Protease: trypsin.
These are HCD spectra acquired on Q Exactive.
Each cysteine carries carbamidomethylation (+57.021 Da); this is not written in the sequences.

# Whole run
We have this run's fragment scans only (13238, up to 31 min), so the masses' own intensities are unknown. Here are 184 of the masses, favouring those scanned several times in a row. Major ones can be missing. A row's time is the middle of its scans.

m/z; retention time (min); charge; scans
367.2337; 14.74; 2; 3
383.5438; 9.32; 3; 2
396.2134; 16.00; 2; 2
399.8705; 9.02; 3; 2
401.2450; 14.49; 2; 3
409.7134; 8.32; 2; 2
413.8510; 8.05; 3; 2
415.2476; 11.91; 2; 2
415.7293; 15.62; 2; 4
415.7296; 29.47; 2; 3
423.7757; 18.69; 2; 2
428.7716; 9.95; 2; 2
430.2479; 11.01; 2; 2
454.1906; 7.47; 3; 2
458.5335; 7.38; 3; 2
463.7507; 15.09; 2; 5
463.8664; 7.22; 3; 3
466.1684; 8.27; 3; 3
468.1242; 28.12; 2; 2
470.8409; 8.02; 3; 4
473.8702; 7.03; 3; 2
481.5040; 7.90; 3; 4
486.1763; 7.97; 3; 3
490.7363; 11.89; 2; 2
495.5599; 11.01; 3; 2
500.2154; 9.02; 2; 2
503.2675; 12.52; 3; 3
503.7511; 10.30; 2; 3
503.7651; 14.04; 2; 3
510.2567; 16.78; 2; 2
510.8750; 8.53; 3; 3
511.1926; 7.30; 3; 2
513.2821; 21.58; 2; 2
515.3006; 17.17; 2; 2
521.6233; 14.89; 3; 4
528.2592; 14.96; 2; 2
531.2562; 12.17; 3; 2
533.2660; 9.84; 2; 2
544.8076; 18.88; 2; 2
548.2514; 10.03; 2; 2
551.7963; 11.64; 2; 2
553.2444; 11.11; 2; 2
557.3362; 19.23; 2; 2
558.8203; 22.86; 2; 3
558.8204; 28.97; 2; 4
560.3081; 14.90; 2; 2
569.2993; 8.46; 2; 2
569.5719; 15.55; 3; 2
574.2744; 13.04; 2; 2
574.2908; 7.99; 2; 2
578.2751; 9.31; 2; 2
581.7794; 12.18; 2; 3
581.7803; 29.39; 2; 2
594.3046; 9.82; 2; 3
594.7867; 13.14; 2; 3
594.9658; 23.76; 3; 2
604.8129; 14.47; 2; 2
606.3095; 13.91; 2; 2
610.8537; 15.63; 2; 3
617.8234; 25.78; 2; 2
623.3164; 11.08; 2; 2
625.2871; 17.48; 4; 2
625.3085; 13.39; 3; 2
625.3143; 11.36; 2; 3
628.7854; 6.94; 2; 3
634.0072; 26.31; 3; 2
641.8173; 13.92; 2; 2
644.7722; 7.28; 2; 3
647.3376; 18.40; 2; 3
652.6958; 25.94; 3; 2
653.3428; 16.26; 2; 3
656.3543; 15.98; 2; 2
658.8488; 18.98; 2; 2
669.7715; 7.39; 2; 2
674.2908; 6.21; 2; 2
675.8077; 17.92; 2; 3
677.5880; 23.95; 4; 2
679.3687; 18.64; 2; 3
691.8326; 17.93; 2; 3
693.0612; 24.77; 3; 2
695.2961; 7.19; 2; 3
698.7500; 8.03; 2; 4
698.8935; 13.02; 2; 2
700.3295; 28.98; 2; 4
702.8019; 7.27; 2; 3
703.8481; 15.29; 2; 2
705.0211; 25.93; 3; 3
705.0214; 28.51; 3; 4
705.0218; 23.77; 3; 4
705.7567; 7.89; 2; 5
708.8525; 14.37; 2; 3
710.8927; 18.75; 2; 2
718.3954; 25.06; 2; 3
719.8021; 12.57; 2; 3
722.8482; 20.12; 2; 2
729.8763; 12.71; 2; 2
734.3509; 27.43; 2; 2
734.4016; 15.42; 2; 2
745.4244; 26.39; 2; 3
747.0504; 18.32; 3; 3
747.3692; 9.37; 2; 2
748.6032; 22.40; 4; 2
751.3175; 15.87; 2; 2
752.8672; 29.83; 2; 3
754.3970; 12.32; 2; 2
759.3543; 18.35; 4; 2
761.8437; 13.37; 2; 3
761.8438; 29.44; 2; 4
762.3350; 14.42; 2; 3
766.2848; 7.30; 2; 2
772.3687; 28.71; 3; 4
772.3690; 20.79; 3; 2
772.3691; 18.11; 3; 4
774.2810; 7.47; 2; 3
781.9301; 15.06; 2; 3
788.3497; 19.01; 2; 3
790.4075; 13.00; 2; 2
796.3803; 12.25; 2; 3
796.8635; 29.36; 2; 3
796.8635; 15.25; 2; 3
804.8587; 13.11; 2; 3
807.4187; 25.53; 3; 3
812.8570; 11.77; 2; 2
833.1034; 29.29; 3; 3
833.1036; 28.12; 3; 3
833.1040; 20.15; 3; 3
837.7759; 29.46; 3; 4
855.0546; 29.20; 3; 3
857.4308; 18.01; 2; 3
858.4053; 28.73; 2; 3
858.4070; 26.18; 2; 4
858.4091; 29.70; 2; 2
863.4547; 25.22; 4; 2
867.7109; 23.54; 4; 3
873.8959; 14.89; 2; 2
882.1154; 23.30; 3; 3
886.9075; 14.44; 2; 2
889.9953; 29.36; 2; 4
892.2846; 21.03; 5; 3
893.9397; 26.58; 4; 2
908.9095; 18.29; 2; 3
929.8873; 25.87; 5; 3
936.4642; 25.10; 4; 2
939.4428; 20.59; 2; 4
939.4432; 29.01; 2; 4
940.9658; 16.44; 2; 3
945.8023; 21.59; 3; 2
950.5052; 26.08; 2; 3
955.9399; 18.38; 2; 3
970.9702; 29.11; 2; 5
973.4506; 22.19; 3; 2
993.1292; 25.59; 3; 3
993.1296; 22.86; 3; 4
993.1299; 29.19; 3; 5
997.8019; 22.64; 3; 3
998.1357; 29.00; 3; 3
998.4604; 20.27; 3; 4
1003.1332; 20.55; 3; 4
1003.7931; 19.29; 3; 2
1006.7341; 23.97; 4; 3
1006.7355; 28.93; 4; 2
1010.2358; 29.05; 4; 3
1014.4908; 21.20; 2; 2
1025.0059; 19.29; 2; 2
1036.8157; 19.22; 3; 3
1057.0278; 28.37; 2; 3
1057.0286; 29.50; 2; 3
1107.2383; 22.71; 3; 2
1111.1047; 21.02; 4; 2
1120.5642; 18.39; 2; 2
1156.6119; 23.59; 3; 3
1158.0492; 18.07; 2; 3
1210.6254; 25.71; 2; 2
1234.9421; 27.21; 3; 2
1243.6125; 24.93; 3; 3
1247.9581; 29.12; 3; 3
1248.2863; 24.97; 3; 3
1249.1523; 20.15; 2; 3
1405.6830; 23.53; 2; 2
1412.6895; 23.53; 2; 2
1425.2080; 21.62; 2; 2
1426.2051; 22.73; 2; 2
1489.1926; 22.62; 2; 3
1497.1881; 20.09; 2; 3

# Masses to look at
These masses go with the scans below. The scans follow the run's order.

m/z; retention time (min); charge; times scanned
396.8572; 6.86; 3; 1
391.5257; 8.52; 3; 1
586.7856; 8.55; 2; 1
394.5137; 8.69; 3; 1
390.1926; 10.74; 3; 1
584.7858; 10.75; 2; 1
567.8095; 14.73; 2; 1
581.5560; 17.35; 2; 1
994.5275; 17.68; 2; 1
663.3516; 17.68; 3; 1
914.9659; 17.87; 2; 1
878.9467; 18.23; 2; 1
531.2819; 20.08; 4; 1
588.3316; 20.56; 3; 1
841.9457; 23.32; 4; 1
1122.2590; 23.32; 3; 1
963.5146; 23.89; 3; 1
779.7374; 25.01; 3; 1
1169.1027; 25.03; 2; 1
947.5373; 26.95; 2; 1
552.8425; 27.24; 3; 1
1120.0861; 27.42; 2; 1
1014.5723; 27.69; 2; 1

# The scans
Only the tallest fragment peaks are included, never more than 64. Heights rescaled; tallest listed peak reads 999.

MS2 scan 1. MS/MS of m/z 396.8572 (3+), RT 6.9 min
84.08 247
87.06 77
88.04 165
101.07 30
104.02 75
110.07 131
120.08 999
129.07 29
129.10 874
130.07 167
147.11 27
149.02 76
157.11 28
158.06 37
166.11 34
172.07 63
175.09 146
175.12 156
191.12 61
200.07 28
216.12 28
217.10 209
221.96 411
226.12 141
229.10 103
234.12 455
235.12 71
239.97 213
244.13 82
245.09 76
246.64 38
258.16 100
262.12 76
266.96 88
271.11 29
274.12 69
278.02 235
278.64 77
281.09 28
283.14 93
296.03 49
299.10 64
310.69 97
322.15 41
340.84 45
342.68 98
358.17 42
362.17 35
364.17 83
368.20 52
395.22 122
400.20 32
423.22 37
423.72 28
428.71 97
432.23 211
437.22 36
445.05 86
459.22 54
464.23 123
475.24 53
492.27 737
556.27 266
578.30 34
Possible identities:
  NFAGDKPHM(+15.99)R, 99%
What each peak is: immonium F = 120.08, y4-64 = 492.27, a2 = 234.12, y4 = 556.27, immonium K-17 = 84.08, y8-64(2+) = 432.23, immonium D = 88.04, y1 = 175.12, immonium H = 110.07, y8(2+) = 464.23, y3-64 = 395.22, y2-64 = 258.16, y5(2+) = 342.68, y5-64(2+) = 310.69, y7(2+) = 428.71, y4(2+) = 278.64, a1 = 87.06, b2-17 = 245.09, b2 = 262.12, y3 = 459.22, y6-64(2+) = 368.20, y2 = 322.15, y4-64(2+) = 246.64, y6(2+) = 400.20, y1-18 = 157.11

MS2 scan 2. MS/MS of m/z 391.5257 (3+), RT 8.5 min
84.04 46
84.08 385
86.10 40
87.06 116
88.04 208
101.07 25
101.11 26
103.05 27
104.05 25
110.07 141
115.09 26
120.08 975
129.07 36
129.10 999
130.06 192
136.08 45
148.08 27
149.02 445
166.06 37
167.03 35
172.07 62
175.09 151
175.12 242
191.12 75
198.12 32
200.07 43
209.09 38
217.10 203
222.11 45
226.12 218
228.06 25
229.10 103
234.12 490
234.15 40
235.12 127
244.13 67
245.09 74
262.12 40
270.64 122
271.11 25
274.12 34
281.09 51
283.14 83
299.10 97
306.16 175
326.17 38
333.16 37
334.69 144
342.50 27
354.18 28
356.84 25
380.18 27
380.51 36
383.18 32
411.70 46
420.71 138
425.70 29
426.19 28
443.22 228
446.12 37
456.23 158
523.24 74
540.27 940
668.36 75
Against scan 1, this peptide measures about 15.99 Da lighter. Recurring here: scan 1's b2 and y1. Moved by the same mass, divided by the ion's charge: that scan's y2 to 306.16, y3 to 443.22, y4 to 540.27, y4(2+) to 270.64, y5(2+) to 334.69.
Possible identities:
  NFAGDKPHMR, 99%
What each peak is: immonium F = 120.08, y4 = 540.27, a2 = 234.12, immonium K-17 = 84.08, y1 = 175.12, y3 = 443.22, immonium D = 88.04, y2 = 306.16, y8(2+) = 456.23, y5(2+) = 334.69, immonium H = 110.07, y7(2+) = 420.71, int PH = 235.12, y4(2+) = 270.64, a1 = 87.06, y5 = 668.36, y4-17 = 523.24, b2-17 = 245.09, int DK = 244.13, y7-18(2+) = 411.70, y3(2+) = 222.11, b2 = 262.12, y5-17(2+) = 326.17, b3 = 333.16, int AG = 129.07, y3-17 = 426.19, immonium K = 101.11, int AG-28 = 101.07, immonium M = 104.05

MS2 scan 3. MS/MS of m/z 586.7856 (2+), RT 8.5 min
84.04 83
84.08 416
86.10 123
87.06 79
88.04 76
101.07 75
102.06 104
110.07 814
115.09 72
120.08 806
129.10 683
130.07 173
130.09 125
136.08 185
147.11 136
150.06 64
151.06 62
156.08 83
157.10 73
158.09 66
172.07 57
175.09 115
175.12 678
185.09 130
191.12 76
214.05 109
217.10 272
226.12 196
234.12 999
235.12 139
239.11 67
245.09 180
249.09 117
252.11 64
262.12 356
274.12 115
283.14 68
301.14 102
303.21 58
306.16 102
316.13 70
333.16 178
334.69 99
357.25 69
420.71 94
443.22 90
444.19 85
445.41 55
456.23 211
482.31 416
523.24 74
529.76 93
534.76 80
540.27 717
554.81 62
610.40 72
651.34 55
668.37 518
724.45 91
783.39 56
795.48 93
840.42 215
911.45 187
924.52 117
The same neutral mass as scan 2, in a different charge state and at about the same time. Shared peaks include that scan's y1, y2, y3, y4, y5, y5(2+), y7(2+) and y8(2+).
Possible identities:
  NFAGDKPHMR, 99%
What each peak is: a2 = 234.12, immonium H = 110.07, immonium F = 120.08, y4 = 540.27, y1 = 175.12, y5 = 668.37, immonium K-17 = 84.08, b2 = 262.12, y7 = 840.42, y8(2+) = 456.23, y8 = 911.45, b2-17 = 245.09, b3 = 333.16, int PH = 235.12, y2 = 306.16, y5(2+) = 334.69, y7(2+) = 420.71, y9(2+) = 529.76, y3 = 443.22, a1 = 87.06, immonium D = 88.04, y4-17 = 523.24, b3-17 = 316.13, y1-17 = 158.09, y6 = 783.39, y5-17 = 651.34

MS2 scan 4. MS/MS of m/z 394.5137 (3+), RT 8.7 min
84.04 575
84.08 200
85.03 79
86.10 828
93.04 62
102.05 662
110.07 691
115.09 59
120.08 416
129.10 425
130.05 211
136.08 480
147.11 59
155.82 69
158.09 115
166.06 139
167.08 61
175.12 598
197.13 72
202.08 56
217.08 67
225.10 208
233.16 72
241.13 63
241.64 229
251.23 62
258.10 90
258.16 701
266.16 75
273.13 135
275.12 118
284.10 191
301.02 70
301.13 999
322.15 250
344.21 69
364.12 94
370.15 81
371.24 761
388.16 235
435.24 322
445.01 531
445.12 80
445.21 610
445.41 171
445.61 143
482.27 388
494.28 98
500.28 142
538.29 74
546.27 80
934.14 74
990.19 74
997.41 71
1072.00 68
Possible identities:
  YHSETELM(+15.99)R, 98%
What each peak is: b2 = 301.13, immonium L/I = 86.10, y3-64 = 371.24, y2-64 = 258.16, immonium H = 110.07, immonium E = 102.05, y1 = 175.12, immonium E-18 = 84.04, immonium Y = 136.08, y3 = 435.24, y2 = 322.15, b3 = 388.16, y4-64 = 500.28, a2 = 273.13, y1-17 = 158.09, b3-18 = 370.15, y4-18 = 546.27

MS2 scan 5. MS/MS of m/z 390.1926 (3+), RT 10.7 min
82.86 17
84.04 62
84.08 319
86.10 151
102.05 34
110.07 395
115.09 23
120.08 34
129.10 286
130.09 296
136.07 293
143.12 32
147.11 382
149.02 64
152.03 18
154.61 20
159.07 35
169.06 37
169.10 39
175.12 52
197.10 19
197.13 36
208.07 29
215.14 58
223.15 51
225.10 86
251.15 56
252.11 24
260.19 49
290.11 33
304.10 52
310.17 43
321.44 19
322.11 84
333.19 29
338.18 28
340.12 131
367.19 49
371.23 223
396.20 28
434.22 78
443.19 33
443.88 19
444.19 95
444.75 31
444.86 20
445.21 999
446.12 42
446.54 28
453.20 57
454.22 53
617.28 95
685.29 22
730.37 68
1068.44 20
Possible identities:
  VDSHLYSGYK, 99%
What each peak is: immonium H = 110.07, y1 = 147.11, immonium K-17 = 84.08, y1-17 = 130.09, immonium Y = 136.07, y1-18 = 129.10, immonium L/I = 86.10, int DSH = 340.12, y5 = 617.28, int DSH-18 = 322.11, y7(2+) = 434.22, y6 = 730.37, int DSHL = 453.20, y4 = 454.22, y3 = 367.19, y2 = 310.17, int SHL = 338.18

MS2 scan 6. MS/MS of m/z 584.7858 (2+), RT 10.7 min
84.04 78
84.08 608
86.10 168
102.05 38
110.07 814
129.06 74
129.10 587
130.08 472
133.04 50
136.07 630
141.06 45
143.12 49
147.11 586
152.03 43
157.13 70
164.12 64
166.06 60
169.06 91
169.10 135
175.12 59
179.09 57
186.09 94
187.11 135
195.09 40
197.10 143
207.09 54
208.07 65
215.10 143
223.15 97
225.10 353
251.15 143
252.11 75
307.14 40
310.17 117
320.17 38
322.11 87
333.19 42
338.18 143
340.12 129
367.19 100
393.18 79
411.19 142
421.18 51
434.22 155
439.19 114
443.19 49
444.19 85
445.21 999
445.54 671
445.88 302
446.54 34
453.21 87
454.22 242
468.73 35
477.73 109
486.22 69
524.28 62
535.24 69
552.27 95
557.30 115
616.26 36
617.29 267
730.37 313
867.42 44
Same neutral mass as scan 5, in a different charge state and at about the same time. Recurring here: scan 5's y1, y2, y3, y4, y5, y6 and y7(2+).
Possible identities:
  VDSHLYSGYK, 99%
What each peak is: immonium H = 110.07, immonium Y = 136.07, immonium K-17 = 84.08, y1-18 = 129.10, y1 = 147.11, y1-17 = 130.08, int SH = 225.10, y6 = 730.37, y5 = 617.29, y4 = 454.22, immonium L/I = 86.10, y7(2+) = 434.22, int HL = 251.15, int SHL = 338.18, int SH-28 = 197.10, b2 = 215.10, a4 = 411.19, a2 = 187.11, int DSH = 340.12, y2 = 310.17, b4 = 439.19, y8(2+) = 477.73, y3 = 367.19, int HL-28 = 223.15, b5 = 552.27, int DSHL = 453.21, int DSH-18 = 322.11, y9(2+) = 535.24, a5 = 524.28, int SH-18 = 207.09, b4-18 = 421.18, y7 = 867.42, int SHL-18 = 320.17, y8-18(2+) = 468.73

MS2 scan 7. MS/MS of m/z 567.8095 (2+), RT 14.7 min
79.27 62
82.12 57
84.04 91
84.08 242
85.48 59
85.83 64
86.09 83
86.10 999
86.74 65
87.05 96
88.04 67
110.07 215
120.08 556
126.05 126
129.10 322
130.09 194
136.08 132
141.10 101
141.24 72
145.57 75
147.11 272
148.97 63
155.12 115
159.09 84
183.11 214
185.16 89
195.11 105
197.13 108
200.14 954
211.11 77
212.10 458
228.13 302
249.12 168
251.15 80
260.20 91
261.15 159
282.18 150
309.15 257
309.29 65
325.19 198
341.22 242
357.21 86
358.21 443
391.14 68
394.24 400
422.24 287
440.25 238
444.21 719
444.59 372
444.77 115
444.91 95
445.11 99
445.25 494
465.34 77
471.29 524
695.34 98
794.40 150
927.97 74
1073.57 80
Possible identities:
  NLLVSYSPNK, 99%
What each peak is: immonium L/I = 86.10, a2 = 200.14, y3 = 358.21, y1-18 = 129.10, b2 = 228.13, y1 = 147.11, b3 = 341.22, immonium K-17 = 84.08, y1-17 = 130.09, y2 = 261.15, y7 = 794.40, immonium Y = 136.08, a1 = 87.05, b2-17 = 211.11

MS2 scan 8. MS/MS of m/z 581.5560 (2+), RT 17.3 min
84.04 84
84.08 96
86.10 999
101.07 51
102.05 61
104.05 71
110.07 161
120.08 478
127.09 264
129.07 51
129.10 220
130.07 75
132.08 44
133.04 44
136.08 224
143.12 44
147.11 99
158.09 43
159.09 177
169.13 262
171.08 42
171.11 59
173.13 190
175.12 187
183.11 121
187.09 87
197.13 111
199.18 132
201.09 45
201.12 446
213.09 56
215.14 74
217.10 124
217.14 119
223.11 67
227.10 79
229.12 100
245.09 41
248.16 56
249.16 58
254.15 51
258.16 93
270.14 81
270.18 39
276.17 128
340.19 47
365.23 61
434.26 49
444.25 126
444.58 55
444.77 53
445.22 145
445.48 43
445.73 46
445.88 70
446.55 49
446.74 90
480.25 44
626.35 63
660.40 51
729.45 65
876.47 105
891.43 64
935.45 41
Possible identities: unidentified

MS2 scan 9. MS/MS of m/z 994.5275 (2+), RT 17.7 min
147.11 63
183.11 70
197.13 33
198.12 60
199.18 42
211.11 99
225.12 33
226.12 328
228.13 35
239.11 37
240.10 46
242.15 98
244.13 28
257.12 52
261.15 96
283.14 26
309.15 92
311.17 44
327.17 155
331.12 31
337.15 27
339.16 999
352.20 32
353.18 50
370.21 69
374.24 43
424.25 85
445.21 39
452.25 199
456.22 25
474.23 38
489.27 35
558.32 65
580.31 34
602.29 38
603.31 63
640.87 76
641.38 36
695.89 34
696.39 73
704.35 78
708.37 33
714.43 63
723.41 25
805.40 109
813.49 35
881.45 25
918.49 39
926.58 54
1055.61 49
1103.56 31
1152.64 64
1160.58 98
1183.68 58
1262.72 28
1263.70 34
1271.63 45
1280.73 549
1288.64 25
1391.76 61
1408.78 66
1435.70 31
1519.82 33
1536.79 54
Possible identities:
  LLPQTFQGGQITTNDLNK, 99%
What each peak is: y7 = 805.40, y11 = 1160.58, y2 = 261.15, y6 = 704.35, y5 = 603.31, y1 = 147.11, y12-17 = 1271.63, y3 = 374.24, a2 = 199.18, y8 = 918.49, y4 = 489.27, y13 = 1435.70, y10 = 1103.56, y2-17 = 244.13, y12 = 1288.64, y16(2+) = 881.45

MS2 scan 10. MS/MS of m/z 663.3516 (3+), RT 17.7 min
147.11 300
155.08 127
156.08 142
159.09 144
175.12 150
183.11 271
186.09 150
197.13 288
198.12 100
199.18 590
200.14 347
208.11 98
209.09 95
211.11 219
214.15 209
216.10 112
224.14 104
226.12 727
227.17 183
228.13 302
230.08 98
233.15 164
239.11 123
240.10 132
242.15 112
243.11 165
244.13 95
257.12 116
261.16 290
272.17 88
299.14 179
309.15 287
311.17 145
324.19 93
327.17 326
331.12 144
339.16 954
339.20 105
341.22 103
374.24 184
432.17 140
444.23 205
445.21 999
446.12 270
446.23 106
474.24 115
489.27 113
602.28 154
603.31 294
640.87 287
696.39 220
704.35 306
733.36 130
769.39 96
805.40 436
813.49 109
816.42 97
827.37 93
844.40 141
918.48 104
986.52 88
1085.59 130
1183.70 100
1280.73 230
Same neutral mass as scan 9, in a different charge state and at about the same time. The peaks in common include scan 9's y1, y2, y3, y4, y5, y6, y7 and y8.
Possible identities:
  LLPQTFQGGQITTNDLNK, 99%
What each peak is: a2 = 199.18, y7 = 805.40, int PQT = 327.17, y6 = 704.35, y1 = 147.11, y5 = 603.31, y2 = 261.16, int PQT-18 = 309.15, y3 = 374.24, b2 = 227.17, int QGG = 243.11, int TND = 331.12, int TTND = 432.17, int PQTF = 474.24, y4 = 489.27, int LPQ = 339.20, y8 = 918.48, y2-17 = 244.13

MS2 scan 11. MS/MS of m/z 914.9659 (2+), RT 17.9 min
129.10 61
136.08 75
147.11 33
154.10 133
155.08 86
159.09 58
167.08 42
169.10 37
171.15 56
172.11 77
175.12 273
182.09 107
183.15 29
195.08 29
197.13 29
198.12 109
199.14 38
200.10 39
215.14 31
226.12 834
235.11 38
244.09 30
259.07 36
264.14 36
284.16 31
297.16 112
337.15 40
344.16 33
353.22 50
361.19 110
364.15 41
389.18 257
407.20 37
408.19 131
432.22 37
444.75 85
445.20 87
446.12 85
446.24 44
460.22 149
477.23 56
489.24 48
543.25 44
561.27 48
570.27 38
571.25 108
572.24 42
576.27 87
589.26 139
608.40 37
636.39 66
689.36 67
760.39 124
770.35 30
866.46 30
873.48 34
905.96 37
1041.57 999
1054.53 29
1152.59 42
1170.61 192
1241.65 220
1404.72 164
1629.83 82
Possible identities:
  QAPQYAEPALALSGAADR, 99%
What each peak is: y11 = 1041.57, int PQ = 226.12, y1 = 175.12, int PQY = 389.18, y13 = 1241.65, y12 = 1170.61, y14 = 1404.72, int APQY = 460.22, int PQYAE = 589.26, b4-17 = 408.19, y8 = 760.39, b3 = 297.16, y3 = 361.19, int PQ-28 = 198.12, b5-17 = 571.25, b2-18 = 182.09, y6 = 576.27, y16 = 1629.83, a2 = 172.11, immonium Y = 136.08, y7 = 689.36, int PALA = 353.22, y5 = 489.24, y12-18 = 1152.59, int YAE = 364.15, b2 = 200.10, int YA = 235.11, b5-18 = 570.27, b4-18 = 407.20, precursor-18(2+) = 905.96, y4 = 432.22, int AP = 169.10, y9 = 873.48, y3-17 = 344.16, b7-18 = 770.35

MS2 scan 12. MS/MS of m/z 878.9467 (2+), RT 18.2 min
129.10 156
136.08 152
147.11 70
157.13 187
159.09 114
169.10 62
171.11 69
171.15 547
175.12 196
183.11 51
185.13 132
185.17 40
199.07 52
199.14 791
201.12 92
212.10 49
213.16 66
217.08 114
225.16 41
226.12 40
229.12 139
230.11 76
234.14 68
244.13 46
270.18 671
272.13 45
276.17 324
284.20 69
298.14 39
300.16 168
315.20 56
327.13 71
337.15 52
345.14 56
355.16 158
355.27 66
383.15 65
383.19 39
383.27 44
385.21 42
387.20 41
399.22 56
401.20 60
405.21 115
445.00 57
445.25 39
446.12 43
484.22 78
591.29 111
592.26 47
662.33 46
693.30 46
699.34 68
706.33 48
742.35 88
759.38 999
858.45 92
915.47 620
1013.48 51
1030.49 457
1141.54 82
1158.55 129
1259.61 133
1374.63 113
Possible identities:
  VVALDTQN(+0.98)GVPAWETR, 99%
What each peak is: y6 = 759.38, b2 = 199.14, b3 = 270.18, y8 = 915.47, a2 = 171.15, y9 = 1030.49, y2 = 276.17, y1 = 175.12, int AL-28 = 157.13, int ALD = 300.16, int LD = 229.12, y11 = 1259.61, int AL = 185.13, y10 = 1158.55, y3 = 405.21, immonium W = 159.09, int DT = 217.08, y12 = 1374.63, y4 = 591.29, int LD-28 = 201.12, y7 = 858.45, y6-17 = 742.35, int PAWE = 484.22, int TQ = 230.11, int DTQ-18 = 327.13, int VAL = 284.20, int VA = 171.11, a4 = 355.27, int PA = 169.10, int ALDT = 401.20, int DTQ = 345.14, int VALD = 399.22, int DT-18 = 199.07, y9-17 = 1013.48, int TQ-18 = 212.10, y5 = 662.33, int N(+0.98)GV = 272.13, b4 = 383.27, y3-18 = 387.20

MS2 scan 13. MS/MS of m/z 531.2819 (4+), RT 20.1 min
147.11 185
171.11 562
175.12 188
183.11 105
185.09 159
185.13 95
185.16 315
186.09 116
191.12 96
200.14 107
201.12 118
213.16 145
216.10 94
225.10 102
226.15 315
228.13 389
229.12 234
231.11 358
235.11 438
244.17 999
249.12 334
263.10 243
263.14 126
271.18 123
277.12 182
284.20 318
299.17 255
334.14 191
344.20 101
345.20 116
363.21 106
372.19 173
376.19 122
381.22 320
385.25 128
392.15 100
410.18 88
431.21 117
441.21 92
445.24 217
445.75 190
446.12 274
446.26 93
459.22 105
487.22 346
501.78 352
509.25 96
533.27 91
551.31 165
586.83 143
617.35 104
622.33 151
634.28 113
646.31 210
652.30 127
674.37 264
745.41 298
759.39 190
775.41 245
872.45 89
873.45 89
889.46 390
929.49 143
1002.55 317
Possible identities:
  EFIDFAGGIAVLNTGHVHPK, 99%
What each peak is: y2 = 244.17, y8 = 889.46, int GGI = 228.13, y9(2+) = 501.78, b4-18 = 487.22, a2 = 249.12, y3 = 381.22, int IAV = 284.20, y9 = 1002.55, y2-18 = 226.15, y6 = 674.37, int AGGI = 299.17, y7 = 775.41, y8(2+) = 445.24, int DFA = 334.14, y1 = 147.11, b2 = 277.12, b3-18 = 372.19, y10(2+) = 551.31, y11(2+) = 586.83, b5 = 652.30, int FID = 376.19, int GHVH = 431.21, y3-18 = 363.21, y5 = 617.35, y3(2+) = 191.12, int NTGH = 410.18

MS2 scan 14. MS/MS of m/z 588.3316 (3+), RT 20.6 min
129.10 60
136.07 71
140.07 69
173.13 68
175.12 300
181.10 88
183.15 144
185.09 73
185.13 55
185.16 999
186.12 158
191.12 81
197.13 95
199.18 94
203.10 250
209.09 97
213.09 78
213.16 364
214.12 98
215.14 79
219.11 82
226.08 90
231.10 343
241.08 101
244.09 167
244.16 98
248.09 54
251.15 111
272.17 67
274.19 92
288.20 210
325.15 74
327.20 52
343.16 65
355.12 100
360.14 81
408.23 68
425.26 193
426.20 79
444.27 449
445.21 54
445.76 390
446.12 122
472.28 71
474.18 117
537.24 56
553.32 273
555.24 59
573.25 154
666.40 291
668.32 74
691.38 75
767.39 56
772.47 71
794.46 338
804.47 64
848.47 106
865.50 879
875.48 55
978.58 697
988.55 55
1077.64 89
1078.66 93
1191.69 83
Possible identities:
  VLTEENVIAQLQHLR, 99%
What each peak is: a2 = 185.16, y7 = 865.50, y8 = 978.58, b2 = 213.16, int TE = 231.10, y6 = 794.46, y1 = 175.12, y5 = 666.40, y4 = 553.32, int TE-28 = 203.10, y2 = 288.20, y3 = 425.26, int EN = 244.09, int NV-28 = 186.12, int TEEN = 474.18, int HL = 251.15, y7-17 = 848.47, int NV = 214.12, int LT-18 = 197.13, int EN-18 = 226.08, y9 = 1077.64, y10 = 1191.69, int TEE = 360.14, int LT = 215.14, int TE-18 = 213.09, int ENV-18 = 325.15, b6-18 = 668.32, y3-17 = 408.23, int ENV = 343.16, b7-18 = 767.39, int IA = 185.13, int NVI = 327.20

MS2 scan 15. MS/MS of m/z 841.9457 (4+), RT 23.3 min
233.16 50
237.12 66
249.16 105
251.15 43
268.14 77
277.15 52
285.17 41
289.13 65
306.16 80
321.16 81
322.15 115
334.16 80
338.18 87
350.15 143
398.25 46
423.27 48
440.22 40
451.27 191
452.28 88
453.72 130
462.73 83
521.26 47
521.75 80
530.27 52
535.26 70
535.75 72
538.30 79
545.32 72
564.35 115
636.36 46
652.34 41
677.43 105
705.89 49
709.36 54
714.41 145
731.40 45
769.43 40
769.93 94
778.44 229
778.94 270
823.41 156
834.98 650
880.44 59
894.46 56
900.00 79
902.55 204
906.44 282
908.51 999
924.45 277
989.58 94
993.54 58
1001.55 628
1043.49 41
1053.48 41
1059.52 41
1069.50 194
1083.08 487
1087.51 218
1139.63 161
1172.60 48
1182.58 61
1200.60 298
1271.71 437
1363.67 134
Possible identities:
  SLLHSNGNTYLYWFLQRPGQSPQLLIYR, 99%
What each peak is: y15(2+) = 908.51, y14(2+) = 834.98, y16(2+) = 1001.55, y17(2+) = 1083.08, y11 = 1271.71, b11 = 1200.60, b9-18 = 906.44, b9 = 924.45, y13(2+) iso1 = 778.94, y13(2+) = 778.44, b10 = 1087.51, y7 = 902.55, b10-18 = 1069.50, b4 = 451.27, y18(2+) = 1139.63, b8 = 823.41, y12(2+) = 714.41, int YW = 350.15, b12 = 1363.67, b9-18(2+) = 453.72, int YW-28 = 322.15, y4 = 564.35, y5 = 677.43, int YL-28 = 249.16, y8 = 989.58, y13-17(2+) = 769.93, y2 = 338.18, b9(2+) = 462.73, y2-17 = 321.16, int WF-28 = 306.16, int WF = 334.16, y15-17(2+) = 900.00, b5 = 538.30, int FLQR = 545.32, b10-17(2+) = 535.75, b10-18(2+) = 535.26, b11-18 = 1182.58, b7 = 709.36, int YL = 277.15, y12-17(2+) = 705.89, a4 = 423.27, a11 = 1172.60, int LQR = 398.25, y11(2+) = 636.36, int LH = 251.15, int QR = 285.17, b6 = 652.34, a10 = 1059.52, y13-18(2+) = 769.43

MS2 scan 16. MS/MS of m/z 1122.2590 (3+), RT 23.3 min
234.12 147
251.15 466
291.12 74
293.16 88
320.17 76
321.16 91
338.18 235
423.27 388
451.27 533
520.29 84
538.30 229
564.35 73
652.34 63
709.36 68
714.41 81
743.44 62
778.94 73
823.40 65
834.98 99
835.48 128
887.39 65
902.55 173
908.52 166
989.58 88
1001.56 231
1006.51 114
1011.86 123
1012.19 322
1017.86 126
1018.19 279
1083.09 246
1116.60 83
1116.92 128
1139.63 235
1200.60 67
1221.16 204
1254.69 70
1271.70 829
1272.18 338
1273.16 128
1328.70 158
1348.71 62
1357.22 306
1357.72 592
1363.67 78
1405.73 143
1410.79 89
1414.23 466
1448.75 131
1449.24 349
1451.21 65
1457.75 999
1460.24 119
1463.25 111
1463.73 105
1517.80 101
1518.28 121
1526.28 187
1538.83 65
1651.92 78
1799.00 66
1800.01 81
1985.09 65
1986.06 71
Same neutral mass as scan 15, at another charge and at about the same time. Recurring here: that scan's y8, y11, y12(2+), y14(2+), y15(2+), y16(2+), y17(2+) and y18(2+).
Possible identities:
  SLLHSNGNTYLYWFLQRPGQSPQLLIYR, 99%
What each peak is: b25(2+) = 1457.75, y11 = 1271.70, y22(2+) iso1 = 1357.72, b4 = 451.27, y23(2+) = 1414.23, int LH = 251.15, a4 = 423.27, b25-17(2+) = 1449.24, y22(2+) = 1357.22, y25(3+) iso1 = 1018.19, y17(2+) = 1083.09, y18(2+) = 1139.63, y2 = 338.18, y16(2+) = 1001.56, b5 = 538.30, y19(2+) = 1221.16, y25(2+) = 1526.28, y7 = 902.55, y15(2+) = 908.52, y21(2+) = 1328.70, y23-17(2+) = 1405.73, b25-18(2+) = 1448.75, y14(2+) iso1 = 835.48, y25(3+) = 1017.86, y14(2+) = 834.98, y2-17 = 321.16, y12-17 = 1410.79, y8 = 989.58, b5-18 = 520.29, y12(2+) = 714.41, y15-17 iso1 = 1800.01, y14-17 = 1651.92, b12 = 1363.67, y2-18 = 320.17, y4 = 564.35, y11-17 = 1254.69, b7 = 709.36, b11 = 1200.60, y15-17 = 1799.00, y16-17 = 1985.09, y13-17 = 1538.83, b8 = 823.40, b6 = 652.34, y22-17(2+) = 1348.71

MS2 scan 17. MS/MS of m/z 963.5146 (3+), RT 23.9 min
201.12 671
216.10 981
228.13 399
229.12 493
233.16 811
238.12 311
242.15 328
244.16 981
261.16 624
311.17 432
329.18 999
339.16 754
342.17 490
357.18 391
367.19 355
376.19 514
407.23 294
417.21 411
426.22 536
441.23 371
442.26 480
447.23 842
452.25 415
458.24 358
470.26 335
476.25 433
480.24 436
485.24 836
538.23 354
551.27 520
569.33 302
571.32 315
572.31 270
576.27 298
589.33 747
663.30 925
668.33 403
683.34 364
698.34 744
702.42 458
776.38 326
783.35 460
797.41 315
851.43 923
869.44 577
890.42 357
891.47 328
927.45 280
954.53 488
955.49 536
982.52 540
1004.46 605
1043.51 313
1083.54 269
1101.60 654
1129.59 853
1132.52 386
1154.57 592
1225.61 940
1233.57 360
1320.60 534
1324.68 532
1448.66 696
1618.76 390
Possible identities:
  FISQLIPSATIVGIGASTQNNLSEASNR, 90%
What each peak is: int ISQ = 329.18, int GAS = 216.10, y6 = 663.30, y4 = 447.23, a2 = 233.16, b5 = 589.33, y14 = 1448.66, b2 = 261.16, y9 = 1004.46, y12 = 1320.60, y3 = 376.19, int ISQL = 442.26, b6 = 702.42, b4 = 476.25, int ISQ-18 = 311.17, int GIG = 228.13, int PSAT = 357.18, y16 = 1618.76, y10 = 1132.52, y11 = 1233.57, b4-18 = 458.24, y8 = 890.42, int IGA = 242.15, y7 = 776.38, b5-18 = 571.32, y5 = 576.27

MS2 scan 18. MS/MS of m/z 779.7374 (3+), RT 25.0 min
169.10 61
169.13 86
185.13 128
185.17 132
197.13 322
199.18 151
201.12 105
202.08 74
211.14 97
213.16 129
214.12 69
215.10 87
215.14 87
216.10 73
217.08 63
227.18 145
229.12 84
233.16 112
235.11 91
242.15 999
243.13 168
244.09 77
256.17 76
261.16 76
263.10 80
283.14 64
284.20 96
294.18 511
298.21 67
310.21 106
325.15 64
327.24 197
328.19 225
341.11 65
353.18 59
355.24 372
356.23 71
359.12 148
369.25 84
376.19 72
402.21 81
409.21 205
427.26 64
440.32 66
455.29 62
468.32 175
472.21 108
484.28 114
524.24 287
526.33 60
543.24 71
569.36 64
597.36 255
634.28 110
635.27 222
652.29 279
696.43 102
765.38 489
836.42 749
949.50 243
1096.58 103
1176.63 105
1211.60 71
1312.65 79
Possible identities:
  AAVLLEVNSQTDFLALQDDFK, 99%
What each peak is: b3 = 242.15, y7 = 836.42, y2 = 294.18, y6 = 765.38, b4 = 355.24, y4 = 524.24, y5 = 652.29, b6 = 597.36, y8 = 949.50, y5-17 = 635.27, y3 = 409.21, a4 = 327.24, b5 = 468.32, int LL-28 = 199.18, int QDD = 359.12, int LL = 227.18, int VL-28 = 185.17, int VL = 213.16, int LA = 185.13, int FL-28 = 233.16, y5-18 = 634.28, int LQDD = 472.21, int EV-28 = 201.12, y9 = 1096.58, b7 = 696.43, int AVL = 284.20, int DF-28 = 235.11, int EV = 229.12, int DF = 263.10, y11 = 1312.65, int QD = 244.09, int FL = 261.16, int NS = 202.08, int SQ = 216.10, int DFL = 376.19, y10 = 1211.60, int VN = 214.12, int LAL = 298.21, a5 = 440.32, a6 = 569.36, int TD = 217.08, int VLLE = 455.29

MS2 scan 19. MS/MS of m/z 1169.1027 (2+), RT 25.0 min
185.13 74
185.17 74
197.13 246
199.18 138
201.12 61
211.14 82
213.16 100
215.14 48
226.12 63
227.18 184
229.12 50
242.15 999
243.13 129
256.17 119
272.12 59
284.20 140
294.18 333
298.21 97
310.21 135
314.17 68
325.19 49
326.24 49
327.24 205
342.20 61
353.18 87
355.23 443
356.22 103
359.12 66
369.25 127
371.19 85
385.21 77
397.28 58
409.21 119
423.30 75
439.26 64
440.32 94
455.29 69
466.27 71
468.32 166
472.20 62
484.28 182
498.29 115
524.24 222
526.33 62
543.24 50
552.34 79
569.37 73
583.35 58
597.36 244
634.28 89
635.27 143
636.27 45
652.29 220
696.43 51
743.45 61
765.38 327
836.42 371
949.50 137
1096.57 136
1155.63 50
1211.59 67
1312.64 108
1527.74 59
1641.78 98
Same neutral mass as scan 18, at another charge and at about the same time. Recurring here: that scan's y4, y5, y6, y7, y8, y9, y10 and y11.
Possible identities:
  AAVLLEVNSQTDFLALQDDFK, 99%
What each peak is: b3 = 242.15, b4 = 355.23, y7 = 836.42, y2 = 294.18, y6 = 765.38, b6 = 597.36, y4 = 524.24, y5 = 652.29, a4 = 327.24, int LL = 227.18, b5 = 468.32, y5-17 = 635.27, int AVL = 284.20, int LL-28 = 199.18, y8 = 949.50, y9 = 1096.57, int LE = 243.13, y3 = 409.21, y11 = 1312.64, int LLE = 356.22, int VL = 213.16, y14 = 1641.78, int LAL = 298.21, a5 = 440.32, y5-18 = 634.28, int VL-28 = 185.17, int LA = 185.13, a6 = 569.37, int VLLE = 455.29, y10 = 1211.59, int QDD = 359.12, int LQDD = 472.20, int EV-28 = 201.12, int LEV = 342.20, y13 = 1527.74, int AVLL = 397.28, b7 = 696.43, int EV = 229.12, int VLL = 326.24, int LE-28 = 215.14

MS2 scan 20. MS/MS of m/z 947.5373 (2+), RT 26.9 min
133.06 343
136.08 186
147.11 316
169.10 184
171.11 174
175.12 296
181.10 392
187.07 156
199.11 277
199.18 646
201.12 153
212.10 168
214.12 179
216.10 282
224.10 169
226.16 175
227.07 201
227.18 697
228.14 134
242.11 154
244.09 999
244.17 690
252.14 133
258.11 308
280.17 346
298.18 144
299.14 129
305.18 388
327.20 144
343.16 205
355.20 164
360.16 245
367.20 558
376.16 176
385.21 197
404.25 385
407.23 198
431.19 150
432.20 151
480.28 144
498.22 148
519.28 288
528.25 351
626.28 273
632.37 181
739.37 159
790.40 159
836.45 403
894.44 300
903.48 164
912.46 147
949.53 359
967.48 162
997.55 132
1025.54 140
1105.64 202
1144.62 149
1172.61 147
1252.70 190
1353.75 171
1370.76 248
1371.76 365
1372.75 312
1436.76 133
Possible identities:
  LLVNTTFGVLGFIDVGTK, 99%
What each peak is: b2 = 227.18, a2 = 199.18, y8 = 836.45, y3 = 305.18, y4 = 404.25, y9 = 949.53, y1 = 147.11, y5 = 519.28, y11 = 1105.64, y12 = 1252.70, y6 = 632.37, y13 = 1353.75, int LVN = 327.20, y14-18 = 1436.76

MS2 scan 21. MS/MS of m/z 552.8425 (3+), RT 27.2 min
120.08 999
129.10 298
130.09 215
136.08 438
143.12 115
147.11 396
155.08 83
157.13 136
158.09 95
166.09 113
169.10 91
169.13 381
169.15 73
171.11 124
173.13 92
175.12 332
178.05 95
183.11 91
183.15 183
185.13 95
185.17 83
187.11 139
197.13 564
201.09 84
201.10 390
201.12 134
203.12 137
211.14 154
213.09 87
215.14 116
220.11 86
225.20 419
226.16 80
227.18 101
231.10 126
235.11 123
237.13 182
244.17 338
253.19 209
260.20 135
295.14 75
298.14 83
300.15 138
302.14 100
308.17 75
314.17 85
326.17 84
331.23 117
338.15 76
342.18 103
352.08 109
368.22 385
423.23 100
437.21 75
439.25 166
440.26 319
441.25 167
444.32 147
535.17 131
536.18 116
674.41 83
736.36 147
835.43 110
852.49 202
Possible identities: no confident match

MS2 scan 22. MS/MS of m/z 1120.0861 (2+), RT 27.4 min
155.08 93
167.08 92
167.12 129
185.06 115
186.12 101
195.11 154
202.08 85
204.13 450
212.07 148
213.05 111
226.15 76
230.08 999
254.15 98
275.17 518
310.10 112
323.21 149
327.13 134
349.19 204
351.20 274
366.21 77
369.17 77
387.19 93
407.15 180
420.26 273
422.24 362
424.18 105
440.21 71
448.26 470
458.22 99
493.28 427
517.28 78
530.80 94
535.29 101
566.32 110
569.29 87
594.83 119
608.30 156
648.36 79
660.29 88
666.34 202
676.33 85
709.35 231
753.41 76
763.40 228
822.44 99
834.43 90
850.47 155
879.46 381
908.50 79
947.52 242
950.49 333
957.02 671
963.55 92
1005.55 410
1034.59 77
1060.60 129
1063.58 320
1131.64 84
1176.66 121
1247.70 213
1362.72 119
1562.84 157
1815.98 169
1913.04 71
Possible identities:
  DNPPPGVSLDAILAGLTDAFAGK, 99%
What each peak is: b2 = 230.08, y20(2+) = 957.02, y3 = 275.17, int PPPGV = 448.26, y2 = 204.13, y5 = 493.28, y21(2+) = 1005.55, y9 = 879.46, y4 = 422.24, y10 = 950.49, y11 = 1063.58, int PPGV = 351.20, y7 = 709.35, y13 = 1247.70, int PPPG = 349.19, b4-17 = 407.15, y19 = 1815.98, y16 = 1562.84, y6 = 608.30, int PP = 195.11, b2-18 = 212.07, b3 = 327.13, int PP-28 = 167.12, y12 = 1176.66, y14 = 1362.72, b3-17 = 310.10, b2-17 = 213.05, b4 = 424.18, int PPPGVS = 535.29, y2-18 = 186.12, int PGV = 254.15, int SLDA = 387.19, int PG = 155.08, b7-17 = 660.29, int PGVSLD = 569.29, a2 = 202.08, y19(2+) = 908.50, y20 = 1913.04

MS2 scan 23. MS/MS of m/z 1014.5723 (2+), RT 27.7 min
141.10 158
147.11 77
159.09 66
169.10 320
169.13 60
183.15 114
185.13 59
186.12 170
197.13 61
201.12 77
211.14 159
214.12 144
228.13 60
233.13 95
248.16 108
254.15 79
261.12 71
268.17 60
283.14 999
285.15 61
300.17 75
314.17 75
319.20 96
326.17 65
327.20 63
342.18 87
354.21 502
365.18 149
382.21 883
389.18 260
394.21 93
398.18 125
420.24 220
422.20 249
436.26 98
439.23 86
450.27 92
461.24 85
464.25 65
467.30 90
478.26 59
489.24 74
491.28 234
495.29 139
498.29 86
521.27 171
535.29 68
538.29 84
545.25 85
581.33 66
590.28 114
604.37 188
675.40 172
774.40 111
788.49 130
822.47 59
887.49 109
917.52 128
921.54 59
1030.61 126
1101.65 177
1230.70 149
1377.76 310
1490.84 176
Possible identities:
  GVPANVIFEALELALATATK, 99%
What each peak is: int PAN = 283.14, int VPAN = 382.21, y13 = 1377.76, b5-17 = 422.20, y5 = 491.28, y4 = 420.24, y6 = 604.37, y11 = 1101.65, y14 = 1490.84, y7 = 675.40, b6-17 = 521.27, y12 = 1230.70, int PANVI = 495.29, y8 = 788.49, y9 = 917.52, y10 = 1030.61, y2 = 248.16, y3 = 319.20, b5 = 439.23, int IFEA = 461.24, b6 = 538.29, b3 = 254.15, y1 = 147.11, int EAL = 314.17, int NVI = 327.20, int ANV = 285.15, int VPA = 268.17

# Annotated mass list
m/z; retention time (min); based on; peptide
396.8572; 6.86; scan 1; NFAGDKPHM(+15.99)R
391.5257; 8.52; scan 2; NFAGDKPHMR
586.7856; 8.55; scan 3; NFAGDKPHMR
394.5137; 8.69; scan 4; YHSETELM(+15.99)R
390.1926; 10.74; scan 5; VDSHLYSGYK
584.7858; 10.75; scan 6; VDSHLYSGYK
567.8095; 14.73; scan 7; NLLVSYSPNK
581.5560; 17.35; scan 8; unlabelled
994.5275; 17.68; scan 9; LLPQTFQGGQITTNDLNK
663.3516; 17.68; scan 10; LLPQTFQGGQITTNDLNK
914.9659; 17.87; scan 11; QAPQYAEPALALSGAADR
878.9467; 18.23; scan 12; VVALDTQN(+0.98)GVPAWETR
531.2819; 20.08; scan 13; EFIDFAGGIAVLNTGHVHPK
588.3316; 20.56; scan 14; VLTEENVIAQLQHLR
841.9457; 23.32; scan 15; SLLHSNGNTYLYWFLQRPGQSPQLLIYR
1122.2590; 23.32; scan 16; SLLHSNGNTYLYWFLQRPGQSPQLLIYR
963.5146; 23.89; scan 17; FISQLIPSATIVGIGASTQNNLSEASNR
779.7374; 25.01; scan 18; AAVLLEVNSQTDFLALQDDFK
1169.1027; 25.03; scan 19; AAVLLEVNSQTDFLALQDDFK
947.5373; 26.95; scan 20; LLVNTTFGVLGFIDVGTK
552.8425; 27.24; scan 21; unlabelled
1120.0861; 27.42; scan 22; DNPPPGVSLDAILAGLTDAFAGK
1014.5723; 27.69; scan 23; GVPANVIFEALELALATATK